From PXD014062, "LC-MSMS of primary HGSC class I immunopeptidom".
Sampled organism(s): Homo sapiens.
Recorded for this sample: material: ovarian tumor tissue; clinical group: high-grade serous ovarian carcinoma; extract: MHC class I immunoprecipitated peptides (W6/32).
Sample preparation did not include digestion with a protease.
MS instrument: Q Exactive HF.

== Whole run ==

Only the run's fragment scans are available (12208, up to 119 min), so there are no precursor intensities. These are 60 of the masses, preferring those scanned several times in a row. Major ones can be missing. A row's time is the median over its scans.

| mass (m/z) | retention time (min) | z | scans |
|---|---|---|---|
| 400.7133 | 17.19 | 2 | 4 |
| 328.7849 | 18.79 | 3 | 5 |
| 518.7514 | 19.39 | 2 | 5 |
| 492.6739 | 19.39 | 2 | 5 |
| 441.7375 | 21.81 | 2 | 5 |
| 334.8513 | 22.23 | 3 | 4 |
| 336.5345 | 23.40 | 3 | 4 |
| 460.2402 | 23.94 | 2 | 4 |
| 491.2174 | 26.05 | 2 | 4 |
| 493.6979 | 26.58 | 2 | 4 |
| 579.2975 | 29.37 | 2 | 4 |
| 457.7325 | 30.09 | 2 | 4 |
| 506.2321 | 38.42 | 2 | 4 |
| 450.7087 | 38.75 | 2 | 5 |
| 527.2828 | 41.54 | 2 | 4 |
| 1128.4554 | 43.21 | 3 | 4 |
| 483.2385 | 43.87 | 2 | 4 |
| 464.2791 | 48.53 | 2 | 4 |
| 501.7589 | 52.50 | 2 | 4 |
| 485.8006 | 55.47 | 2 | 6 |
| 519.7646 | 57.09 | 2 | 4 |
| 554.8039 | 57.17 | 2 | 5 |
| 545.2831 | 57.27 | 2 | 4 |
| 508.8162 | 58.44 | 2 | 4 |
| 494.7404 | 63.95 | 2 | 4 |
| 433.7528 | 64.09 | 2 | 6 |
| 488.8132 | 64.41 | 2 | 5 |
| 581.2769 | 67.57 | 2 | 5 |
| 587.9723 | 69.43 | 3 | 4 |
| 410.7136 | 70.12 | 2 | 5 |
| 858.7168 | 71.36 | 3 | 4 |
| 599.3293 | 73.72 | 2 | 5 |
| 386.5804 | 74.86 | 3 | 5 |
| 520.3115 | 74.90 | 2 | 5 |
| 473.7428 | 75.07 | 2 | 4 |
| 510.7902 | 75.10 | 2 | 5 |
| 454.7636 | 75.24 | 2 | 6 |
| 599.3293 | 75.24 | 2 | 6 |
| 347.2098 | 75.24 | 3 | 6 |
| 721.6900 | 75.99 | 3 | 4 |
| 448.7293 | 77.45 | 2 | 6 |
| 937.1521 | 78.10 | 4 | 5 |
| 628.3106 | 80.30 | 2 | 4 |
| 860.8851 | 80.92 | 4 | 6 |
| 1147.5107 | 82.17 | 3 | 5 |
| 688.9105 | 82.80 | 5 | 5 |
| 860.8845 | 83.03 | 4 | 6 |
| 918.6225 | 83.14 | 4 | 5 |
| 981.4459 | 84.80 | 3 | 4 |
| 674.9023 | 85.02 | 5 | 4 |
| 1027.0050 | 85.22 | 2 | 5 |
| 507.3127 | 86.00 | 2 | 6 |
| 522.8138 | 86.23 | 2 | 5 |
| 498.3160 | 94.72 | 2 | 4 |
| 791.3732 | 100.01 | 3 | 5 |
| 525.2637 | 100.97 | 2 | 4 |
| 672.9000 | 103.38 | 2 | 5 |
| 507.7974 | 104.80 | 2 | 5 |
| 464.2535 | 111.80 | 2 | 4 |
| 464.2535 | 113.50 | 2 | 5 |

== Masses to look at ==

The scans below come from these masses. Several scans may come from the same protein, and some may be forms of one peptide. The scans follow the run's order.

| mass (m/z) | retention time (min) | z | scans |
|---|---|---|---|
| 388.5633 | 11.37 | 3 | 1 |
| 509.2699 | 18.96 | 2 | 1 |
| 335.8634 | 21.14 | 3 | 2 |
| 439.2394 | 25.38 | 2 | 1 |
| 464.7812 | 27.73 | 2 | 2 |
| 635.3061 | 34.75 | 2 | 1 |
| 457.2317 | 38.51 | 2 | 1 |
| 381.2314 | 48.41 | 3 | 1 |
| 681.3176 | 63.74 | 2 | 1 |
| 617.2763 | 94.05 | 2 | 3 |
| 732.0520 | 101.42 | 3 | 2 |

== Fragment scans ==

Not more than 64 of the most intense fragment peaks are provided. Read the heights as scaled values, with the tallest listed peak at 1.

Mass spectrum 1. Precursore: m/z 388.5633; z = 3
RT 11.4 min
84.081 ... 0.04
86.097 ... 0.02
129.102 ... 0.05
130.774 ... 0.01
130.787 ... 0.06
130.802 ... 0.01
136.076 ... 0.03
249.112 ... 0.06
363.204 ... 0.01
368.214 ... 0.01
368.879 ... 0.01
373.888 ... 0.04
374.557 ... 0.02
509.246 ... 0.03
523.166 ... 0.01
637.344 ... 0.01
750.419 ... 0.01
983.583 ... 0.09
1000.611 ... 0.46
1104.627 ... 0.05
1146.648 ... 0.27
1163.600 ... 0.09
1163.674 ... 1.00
Putative peptide: RRTLKNRGY
Confidence in the match: 90%
Other contenders: none close
Protein: Transcription factor MafG (MAFG, O15525) (or a close relative)
Explained peaks:
ion	m/z
parent	1163.67
Imm-K-NH3	84.08
y4	509.25
Imm-Y	136.08
Imm-L/I	86.10
y5	637.34
y6	750.42

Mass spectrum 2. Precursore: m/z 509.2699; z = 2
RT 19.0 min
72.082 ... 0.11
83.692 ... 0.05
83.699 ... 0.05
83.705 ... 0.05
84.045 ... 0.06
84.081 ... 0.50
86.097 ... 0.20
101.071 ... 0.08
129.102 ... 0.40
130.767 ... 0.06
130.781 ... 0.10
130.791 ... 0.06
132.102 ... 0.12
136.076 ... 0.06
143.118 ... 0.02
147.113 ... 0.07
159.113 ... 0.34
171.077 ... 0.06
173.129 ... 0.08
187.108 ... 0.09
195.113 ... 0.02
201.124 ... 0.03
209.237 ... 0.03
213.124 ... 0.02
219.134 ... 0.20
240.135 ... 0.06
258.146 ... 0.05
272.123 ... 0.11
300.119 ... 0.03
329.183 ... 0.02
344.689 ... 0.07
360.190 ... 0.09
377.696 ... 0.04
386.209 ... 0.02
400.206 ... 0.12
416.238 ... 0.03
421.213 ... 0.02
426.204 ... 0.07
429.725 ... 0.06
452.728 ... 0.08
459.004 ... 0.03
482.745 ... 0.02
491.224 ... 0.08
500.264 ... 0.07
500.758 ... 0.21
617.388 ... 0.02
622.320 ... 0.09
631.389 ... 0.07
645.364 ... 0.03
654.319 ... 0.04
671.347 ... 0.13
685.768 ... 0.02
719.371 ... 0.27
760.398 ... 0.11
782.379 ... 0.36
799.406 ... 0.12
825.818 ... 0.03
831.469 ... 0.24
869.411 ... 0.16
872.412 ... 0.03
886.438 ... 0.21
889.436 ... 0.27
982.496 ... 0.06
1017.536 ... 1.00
Putative peptide: KEDRAAQSL
Confidence in the match: 99%
Other contenders: none close
Protein: ATP-dependent RNA helicase DDX19A (DDX19A, Q9NUU7) (or a close relative)
Explained peaks:
ion	m/z
parent	1017.54
Imm-K-NH3	84.08
b7-NH3	782.38
y8	889.44
parent-NH3^2	500.76
b8	886.44
Imm-L/I	86.10
y2	219.13
b8-NH3	869.41
b6	671.35
b7^2	400.21
y1	132.10
b7	799.41
y7	760.40
Imm-Q	101.07
parent-H2O^2	500.26
b2-H2O	240.14
Imm-E-H2O	84.05
b2	258.15
b6-NH3	654.32
y8-NH3	872.41
y6	645.36
y2-H2O	201.12
y3-H2O	329.18

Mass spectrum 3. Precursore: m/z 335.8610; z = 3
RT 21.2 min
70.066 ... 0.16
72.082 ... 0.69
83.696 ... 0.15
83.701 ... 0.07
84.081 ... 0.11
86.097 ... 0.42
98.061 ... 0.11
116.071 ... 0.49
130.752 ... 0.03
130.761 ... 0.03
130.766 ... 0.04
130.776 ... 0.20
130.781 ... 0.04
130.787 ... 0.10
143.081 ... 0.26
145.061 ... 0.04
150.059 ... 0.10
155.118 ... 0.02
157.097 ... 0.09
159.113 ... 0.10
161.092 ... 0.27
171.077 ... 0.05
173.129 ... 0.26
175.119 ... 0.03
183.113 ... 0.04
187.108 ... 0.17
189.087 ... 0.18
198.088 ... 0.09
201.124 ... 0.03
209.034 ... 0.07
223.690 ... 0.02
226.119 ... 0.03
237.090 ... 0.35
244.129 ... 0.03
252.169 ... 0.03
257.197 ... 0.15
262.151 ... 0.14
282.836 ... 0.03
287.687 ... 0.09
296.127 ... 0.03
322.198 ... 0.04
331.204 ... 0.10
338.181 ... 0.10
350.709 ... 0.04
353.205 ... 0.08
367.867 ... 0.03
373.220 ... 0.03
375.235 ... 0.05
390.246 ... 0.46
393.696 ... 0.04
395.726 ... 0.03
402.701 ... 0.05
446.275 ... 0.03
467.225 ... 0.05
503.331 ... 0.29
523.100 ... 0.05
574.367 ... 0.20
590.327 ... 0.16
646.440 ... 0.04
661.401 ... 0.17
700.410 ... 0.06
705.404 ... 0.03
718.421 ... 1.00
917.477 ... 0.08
Putative peptide: STVGSAISRK
Confidence in the match: 99%
Other contenders: none close
Protein: Tumor protein D54 (TPD52L2, O43399)
Explained peaks:
ion	m/z
y7	718.42
Imm-V	72.08
y3	390.25
Imm-L/I	86.10
y4	503.33
a2	161.09
internal TV-CO	173.13
y5	574.37
b2	189.09
y6	661.40
Imm-K-NH3	84.08
y6^2	331.20
y5^2	287.69
internal VG	157.10
y7-H2O	700.41
b2-H2O	171.08
internal TV-H2O	183.11
internal GS	145.06
y6-H2O^2	322.20
y7-H2O^2	350.71
y3-NH3	373.22
internal TV	201.12
internal VGS	244.13
internal VGS-H2O	226.12
y4^2	252.17

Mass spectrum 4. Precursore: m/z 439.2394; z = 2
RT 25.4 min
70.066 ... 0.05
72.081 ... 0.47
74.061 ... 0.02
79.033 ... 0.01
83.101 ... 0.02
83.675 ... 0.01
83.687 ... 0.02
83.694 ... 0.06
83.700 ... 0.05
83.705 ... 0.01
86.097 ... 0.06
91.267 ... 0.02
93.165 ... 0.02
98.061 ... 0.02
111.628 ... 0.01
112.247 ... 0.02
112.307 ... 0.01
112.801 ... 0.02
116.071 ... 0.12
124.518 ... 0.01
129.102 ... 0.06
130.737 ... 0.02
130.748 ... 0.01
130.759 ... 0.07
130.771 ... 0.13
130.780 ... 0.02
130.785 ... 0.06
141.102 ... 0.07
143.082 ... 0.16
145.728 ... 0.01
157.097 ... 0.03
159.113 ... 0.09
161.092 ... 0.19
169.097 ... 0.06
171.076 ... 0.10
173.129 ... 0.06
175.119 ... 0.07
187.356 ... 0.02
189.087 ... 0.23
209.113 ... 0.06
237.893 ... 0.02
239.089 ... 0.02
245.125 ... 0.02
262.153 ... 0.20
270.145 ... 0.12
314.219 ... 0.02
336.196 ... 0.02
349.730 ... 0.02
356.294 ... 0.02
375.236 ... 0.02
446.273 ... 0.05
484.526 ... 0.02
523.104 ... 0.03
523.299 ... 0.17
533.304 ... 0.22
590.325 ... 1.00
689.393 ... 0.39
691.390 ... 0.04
Against scan 3, this peptide measures about 128.10 Da lighter. Shared peaks include scan 3's b2. Moved by the same mass: scan 3's y3 to 262.15 (y2 here), y4 to 375.24 (y3 here), y5 to 446.27 (y4 here), y6 to 533.30 (y5 here), y7 to 590.33 (y6 here).
Putative peptide: STVGSAISR
Confidence in the match: 99%
Other contenders: none close
Protein: Tumor protein D54 (TPD52L2, O43399)
Explained peaks:
ion	m/z
y6	590.33
Imm-V	72.08
y7	689.39
b2	189.09
y5	533.30
y2	262.15
a2	161.09
b3-H2O	270.15
b2-H2O	171.08
y1	175.12
Imm-L/I	86.10
internal VG-CO	129.10
y4	446.27
internal VG	157.10
y3	375.24
y7-H2O^2	336.20
Imm-T	74.06
y2-NH3	245.13

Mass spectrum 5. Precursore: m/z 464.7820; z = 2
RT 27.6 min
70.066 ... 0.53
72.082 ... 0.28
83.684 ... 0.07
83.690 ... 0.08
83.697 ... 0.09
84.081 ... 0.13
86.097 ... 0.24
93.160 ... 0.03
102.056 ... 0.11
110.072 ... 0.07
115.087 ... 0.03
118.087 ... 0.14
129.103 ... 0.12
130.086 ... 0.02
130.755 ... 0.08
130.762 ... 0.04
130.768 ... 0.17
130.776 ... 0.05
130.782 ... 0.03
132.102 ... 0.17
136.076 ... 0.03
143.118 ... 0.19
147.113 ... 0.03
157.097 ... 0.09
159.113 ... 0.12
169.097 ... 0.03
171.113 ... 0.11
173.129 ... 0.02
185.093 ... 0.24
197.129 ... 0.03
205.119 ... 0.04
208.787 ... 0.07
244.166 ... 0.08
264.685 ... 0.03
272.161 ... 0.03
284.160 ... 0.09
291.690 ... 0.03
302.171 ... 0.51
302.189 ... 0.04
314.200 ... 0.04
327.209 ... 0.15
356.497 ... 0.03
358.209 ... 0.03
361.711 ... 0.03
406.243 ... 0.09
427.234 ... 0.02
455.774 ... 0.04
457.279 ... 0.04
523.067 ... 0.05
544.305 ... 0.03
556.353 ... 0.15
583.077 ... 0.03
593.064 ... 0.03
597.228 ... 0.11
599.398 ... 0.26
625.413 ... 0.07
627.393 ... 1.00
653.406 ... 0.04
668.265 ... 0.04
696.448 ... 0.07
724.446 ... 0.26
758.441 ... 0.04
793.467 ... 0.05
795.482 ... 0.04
Putative peptide: unknown

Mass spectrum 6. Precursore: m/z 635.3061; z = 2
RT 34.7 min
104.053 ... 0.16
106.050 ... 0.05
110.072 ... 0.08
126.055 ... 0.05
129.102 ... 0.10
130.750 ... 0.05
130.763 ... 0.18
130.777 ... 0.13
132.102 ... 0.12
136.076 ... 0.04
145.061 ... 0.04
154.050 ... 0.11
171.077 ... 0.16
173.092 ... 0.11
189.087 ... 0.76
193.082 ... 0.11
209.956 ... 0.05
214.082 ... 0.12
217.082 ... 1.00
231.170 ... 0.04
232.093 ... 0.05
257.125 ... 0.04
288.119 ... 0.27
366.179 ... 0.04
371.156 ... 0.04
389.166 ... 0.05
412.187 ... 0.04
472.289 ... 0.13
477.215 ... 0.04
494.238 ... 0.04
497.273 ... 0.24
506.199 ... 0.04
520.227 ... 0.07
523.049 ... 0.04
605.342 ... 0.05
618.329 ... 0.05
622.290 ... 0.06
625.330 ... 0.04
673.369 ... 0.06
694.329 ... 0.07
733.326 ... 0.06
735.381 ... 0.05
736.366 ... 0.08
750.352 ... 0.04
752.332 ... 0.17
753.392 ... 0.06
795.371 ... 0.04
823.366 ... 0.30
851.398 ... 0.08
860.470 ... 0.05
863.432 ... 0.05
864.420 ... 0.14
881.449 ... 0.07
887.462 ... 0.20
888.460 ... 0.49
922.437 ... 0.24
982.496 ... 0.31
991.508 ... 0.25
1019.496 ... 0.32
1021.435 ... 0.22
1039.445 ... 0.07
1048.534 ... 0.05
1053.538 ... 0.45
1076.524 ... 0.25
Putative peptide: SEATQQQHEVL
Confidence in the match: 99%
Other contenders: none close
Protein: Desmin (DES, P17661)
Explained peaks:
ion	m/z
b2	217.08
a2	189.09
y9	1053.54
y8	982.50
b3	288.12
y4	497.27
b9-H2O	1021.44
y7-NH3	864.42
y1	132.10
internal AT	173.09
Imm-H	110.07
y6-NH3	736.37
b9	1039.45
y7	881.45
b9^2	520.23
y6	753.39
y6-H2O	735.38
b4	389.17
y7-H2O	863.43
internal QQ	257.13
internal QHEV	494.24
y2	231.17
y5	625.33
b4-H2O	371.16
internal HEV	366.18

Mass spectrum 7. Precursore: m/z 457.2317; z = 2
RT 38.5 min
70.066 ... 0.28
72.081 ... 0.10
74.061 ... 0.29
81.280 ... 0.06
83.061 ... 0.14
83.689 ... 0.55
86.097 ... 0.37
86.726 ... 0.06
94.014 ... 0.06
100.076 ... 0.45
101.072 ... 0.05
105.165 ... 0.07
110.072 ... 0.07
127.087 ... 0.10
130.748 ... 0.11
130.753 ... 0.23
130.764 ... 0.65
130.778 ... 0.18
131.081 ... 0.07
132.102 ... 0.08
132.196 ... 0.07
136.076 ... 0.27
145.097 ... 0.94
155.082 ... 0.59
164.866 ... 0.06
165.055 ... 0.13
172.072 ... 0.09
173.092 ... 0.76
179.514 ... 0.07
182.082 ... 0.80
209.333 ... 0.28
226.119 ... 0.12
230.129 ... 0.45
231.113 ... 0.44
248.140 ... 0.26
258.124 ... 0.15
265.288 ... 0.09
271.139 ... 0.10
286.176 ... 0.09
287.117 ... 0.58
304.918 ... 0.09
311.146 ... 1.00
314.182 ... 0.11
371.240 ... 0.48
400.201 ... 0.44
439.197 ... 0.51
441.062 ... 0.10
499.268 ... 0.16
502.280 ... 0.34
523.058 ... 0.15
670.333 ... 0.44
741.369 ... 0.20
Putative peptide: ATAGNVLMH
Confidence in the match: 99%
Other contenders: none close
Protein: Solute carrier family 38 member 10 (SLC38A10, Q9HBR0)
Explained peaks:
ion	m/z
a2	145.10
b2	173.09
b2-H2O	155.08
y2	287.12
y6	670.33
y3	400.20
Imm-L/I	86.10
Imm-T	74.06
y7	741.37
y4	499.27
b3-H2O	226.12
Imm-V	72.08
internal GNV	271.14
Imm-H	110.07

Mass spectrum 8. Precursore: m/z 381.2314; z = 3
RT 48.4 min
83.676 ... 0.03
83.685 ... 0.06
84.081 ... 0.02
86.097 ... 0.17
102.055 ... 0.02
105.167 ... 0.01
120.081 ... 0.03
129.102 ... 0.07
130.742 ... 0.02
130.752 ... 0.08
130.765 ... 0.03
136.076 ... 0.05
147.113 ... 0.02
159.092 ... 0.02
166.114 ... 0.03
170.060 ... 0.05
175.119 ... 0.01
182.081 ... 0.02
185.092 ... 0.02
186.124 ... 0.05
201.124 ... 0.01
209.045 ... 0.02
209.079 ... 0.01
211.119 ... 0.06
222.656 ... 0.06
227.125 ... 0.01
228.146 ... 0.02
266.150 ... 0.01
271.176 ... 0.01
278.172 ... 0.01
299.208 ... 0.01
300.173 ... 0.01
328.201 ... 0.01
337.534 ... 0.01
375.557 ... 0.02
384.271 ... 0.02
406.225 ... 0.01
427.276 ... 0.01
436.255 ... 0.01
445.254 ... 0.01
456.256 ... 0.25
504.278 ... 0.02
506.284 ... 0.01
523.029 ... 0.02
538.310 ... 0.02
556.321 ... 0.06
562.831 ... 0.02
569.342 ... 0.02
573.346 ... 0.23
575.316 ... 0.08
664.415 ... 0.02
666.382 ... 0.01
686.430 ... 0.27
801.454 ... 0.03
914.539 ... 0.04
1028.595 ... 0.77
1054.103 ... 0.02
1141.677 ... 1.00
Putative peptide: ARIDLERRI
Confidence in the match: 99%
Other contenders: none close
Protein: Desmin (DES, P17661)
Explained peaks:
ion	m/z
parent	1141.68
y5	686.43
b4	456.26
y4	573.35
Imm-L/I	86.10
y4-NH3	556.32
y3^2	222.66
b2-NH3	211.12
y7	914.54
y6	801.45
b2	228.15
parent-NH3^3	375.56
b5	569.34
Imm-E	102.06
y2-NH3	271.18
y3-NH3	427.28
y4-H2O^2	278.17

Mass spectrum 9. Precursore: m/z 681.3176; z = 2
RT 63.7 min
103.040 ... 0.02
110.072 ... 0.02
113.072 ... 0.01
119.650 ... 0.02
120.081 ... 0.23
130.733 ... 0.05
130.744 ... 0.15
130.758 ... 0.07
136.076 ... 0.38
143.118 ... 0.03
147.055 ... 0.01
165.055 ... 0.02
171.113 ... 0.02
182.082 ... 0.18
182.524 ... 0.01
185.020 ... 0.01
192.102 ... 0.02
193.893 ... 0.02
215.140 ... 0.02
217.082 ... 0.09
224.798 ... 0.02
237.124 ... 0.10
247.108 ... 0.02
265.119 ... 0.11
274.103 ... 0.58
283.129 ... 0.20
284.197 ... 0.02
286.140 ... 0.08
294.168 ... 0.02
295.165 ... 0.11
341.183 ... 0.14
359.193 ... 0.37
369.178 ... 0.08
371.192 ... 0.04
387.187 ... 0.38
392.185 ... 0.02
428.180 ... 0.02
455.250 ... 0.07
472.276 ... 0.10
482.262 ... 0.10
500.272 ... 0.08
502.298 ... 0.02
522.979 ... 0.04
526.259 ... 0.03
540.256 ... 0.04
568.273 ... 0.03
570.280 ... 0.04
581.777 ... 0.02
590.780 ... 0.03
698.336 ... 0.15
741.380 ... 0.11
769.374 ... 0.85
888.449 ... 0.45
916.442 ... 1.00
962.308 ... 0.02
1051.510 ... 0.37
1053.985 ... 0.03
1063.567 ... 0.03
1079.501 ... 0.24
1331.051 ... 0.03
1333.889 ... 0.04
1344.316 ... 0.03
Putative peptide: HRFEQAFYTY
Confidence in the match: 99%
Other contenders: none close
Protein: BOS complex subunit NOMO1 (NOMO1, Q15155) (or a close relative)
Explained peaks:
ion	m/z
b7	916.44
b6	769.37
a7	888.45
Imm-Y	136.08
a8	1051.51
b8	1079.50
Imm-F	120.08
y2	283.13
y1	182.08
b5	698.34
y2-H2O	265.12
a6	741.38
b4	570.28
b8^2	540.26
b9^2	590.78
b2	294.17
b9-H2O^2	581.78
Imm-H	110.07
y3-H2O	428.18

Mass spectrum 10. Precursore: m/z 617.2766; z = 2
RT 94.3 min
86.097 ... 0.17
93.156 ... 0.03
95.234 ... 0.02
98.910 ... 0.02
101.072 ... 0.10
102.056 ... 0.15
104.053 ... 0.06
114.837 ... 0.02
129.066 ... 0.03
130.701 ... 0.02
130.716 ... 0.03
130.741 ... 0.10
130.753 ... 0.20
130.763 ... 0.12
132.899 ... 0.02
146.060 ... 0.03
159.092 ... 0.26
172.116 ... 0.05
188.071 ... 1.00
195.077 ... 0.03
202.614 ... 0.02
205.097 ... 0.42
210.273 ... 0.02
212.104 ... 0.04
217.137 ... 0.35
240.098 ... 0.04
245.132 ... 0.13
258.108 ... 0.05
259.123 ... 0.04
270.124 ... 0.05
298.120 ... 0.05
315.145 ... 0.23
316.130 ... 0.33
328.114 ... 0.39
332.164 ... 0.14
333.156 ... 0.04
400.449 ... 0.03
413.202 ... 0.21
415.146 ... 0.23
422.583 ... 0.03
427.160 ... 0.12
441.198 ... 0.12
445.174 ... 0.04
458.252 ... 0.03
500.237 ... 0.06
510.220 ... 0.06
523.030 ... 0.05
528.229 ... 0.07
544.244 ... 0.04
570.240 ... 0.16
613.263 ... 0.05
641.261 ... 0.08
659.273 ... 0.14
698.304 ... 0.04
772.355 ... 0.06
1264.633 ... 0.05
Putative peptide: MLSPDDIEQW
Confidence in the match: 99%
Other contenders: none close
Protein: Cellular tumor antigen p53 (TP53, P04637)
Explained peaks:
ion	m/z
y1	205.10
internal PDD	328.11
a2	217.14
y2-NH3	316.13
Imm-W	159.09
internal SPDD	415.15
y2-H2O	315.15
internal LSPD	413.20
Imm-L/I	86.10
internal PDDIE	570.24
Imm-E	102.06
b6	659.27
b3	332.16
b2	245.13
internal PDDI	441.20
Imm-Q	101.07
b6-H2O	641.26
b7	772.36
Imm-M	104.05
y2	333.16
b5	544.24
internal PDDIEQ	698.30
y3-NH3	445.17

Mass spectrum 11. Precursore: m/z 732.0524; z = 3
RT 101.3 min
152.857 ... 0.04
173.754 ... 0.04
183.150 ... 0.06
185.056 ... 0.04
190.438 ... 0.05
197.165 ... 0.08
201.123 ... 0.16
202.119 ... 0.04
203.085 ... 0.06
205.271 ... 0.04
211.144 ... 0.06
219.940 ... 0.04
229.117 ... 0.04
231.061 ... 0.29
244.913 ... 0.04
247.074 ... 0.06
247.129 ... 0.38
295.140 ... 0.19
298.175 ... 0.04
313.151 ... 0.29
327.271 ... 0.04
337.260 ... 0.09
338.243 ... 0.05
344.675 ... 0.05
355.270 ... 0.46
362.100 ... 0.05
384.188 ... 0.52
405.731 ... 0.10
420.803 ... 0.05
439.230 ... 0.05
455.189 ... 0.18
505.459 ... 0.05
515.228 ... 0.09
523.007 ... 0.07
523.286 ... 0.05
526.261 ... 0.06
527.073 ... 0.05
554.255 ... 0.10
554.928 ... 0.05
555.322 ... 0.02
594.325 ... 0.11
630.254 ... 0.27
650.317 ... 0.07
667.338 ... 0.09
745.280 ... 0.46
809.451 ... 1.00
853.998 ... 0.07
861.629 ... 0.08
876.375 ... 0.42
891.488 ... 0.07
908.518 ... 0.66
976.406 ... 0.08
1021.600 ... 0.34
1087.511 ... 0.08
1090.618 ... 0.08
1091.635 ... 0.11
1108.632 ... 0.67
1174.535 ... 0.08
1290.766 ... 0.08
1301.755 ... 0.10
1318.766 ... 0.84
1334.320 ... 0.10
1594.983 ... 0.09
Putative peptide: KLLPENNVLSPLPSQAMDDL
Confidence in the match: 90%
Other contenders: none close
Protein: Cellular tumor antigen p53 (TP53, P04637)
Explained peaks:
ion	m/z
b7	809.45
b12	1318.77
b10	1108.63
b8	908.52
internal PSQA	384.19
b3	355.27
y8	876.38
y2	247.13
b9	1021.60
internal DD	231.06
internal PSQ	313.15
internal PSQAMD	630.25
internal PSQ-H2O	295.14
internal PENN	455.19
internal LS	201.12
internal PLPSQA	594.33
b12-NH3	1301.76
internal PENNV	554.26
b3-H2O	337.26
internal PSQAM	515.23
internal PENNVL	667.34
b10-H2O	1090.62
b8-NH3	891.49
internal AM	203.09
internal LP-CO	183.15
internal LP	211.14
internal MD	247.07
internal MDD	362.10
b3-NH3	338.24
internal PLPSQ	523.29
a3	327.27
internal LSP	298.18
y2-H2O	229.12

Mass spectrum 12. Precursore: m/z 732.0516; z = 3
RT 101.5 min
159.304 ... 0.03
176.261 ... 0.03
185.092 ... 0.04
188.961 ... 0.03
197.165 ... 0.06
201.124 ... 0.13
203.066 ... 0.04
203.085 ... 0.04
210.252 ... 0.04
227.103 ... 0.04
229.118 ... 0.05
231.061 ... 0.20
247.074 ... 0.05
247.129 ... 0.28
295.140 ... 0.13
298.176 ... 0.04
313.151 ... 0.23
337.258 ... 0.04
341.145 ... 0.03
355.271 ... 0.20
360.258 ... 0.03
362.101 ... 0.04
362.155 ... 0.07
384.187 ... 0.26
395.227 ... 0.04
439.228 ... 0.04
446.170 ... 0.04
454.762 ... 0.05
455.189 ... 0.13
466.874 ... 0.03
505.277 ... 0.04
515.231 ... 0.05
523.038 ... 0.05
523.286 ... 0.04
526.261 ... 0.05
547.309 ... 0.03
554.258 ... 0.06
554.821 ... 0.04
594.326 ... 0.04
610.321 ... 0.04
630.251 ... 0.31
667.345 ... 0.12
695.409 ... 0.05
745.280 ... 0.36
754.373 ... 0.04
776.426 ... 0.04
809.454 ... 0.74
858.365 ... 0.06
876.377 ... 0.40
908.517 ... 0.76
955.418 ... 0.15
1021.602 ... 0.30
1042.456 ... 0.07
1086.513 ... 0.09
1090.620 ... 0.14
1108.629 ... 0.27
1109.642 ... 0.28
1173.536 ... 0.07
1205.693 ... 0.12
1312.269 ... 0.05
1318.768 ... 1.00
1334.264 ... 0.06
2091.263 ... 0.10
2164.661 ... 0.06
Same precursor as scan 11 and at about the same time. Recurring here: that scan's b3, b7, b8, b9, b10, b12, y2 and y8.
Putative peptide: KLLPENNVLSPLPSQAMDDL
Confidence in the match: 99%
Other contenders: none close
Protein: Cellular tumor antigen p53 (TP53, P04637)
Explained peaks:
ion	m/z
b12	1318.77
b8	908.52
b7	809.45
y8	876.38
internal PSQAMD	630.25
b9	1021.60
y2	247.13
b10 iso1	1109.64
b10	1108.63
internal PSQA	384.19
internal PSQ	313.15
internal DD	231.06
b3	355.27
b10-H2O	1090.62
internal PENN	455.19
internal PSQ-H2O	295.14
internal LS	201.12
b11	1205.69
y10	1086.51
y3	362.16
y11	1173.54
y8-H2O	858.37
internal PENNV	554.26
internal MD	247.07
b8^2	454.76
b6	695.41
internal PSQAM	515.23
y2-H2O	229.12
internal PLPSQA	594.33
internal SP	185.09
internal PLPSQ	523.29
internal DD-CO	203.07
internal QAMD	446.17
internal MDD	362.10
internal PE	227.10
internal AM	203.09
b10^2	554.82
internal LSP	298.18
b3-H2O	337.26
internal SPLP	395.23
internal PEN	341.15

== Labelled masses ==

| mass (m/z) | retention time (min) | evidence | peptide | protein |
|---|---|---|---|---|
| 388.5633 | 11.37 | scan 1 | RRTLKNRGY | MAFG (or a close relative) |
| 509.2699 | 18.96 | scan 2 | KEDRAAQSL | DDX19A (or a close relative) |
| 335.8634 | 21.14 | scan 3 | STVGSAISRK | TPD52L2 |
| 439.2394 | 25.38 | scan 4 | STVGSAISR | TPD52L2 |
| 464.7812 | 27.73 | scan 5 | unknown | - |
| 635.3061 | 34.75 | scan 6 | SEATQQQHEVL | DES |
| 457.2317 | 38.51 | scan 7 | ATAGNVLMH | SLC38A10 |
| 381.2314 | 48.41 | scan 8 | ARIDLERRI | DES |
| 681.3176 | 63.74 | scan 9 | HRFEQAFYTY | NOMO1 (or a close relative) |
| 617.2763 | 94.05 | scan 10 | MLSPDDIEQW | TP53 |
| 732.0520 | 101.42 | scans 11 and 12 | KLLPENNVLSPLPSQAMDDL | TP53 |

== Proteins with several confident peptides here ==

- Scans 3 and 4: 2 peptides of Tumor protein D54 (TPD52L2, O43399). These scans cover residues 145-154 of its 206 residues.
- Scans 6 and 8: 2 peptides of Desmin (DES, P17661). These scans cover residues 221-229 and 460-470 of its 470 residues.
- Scans 10, 11 and 12: 2 peptides of Cellular tumor antigen p53 (TP53, P04637). These scans cover residues 24-53 of its 393 residues.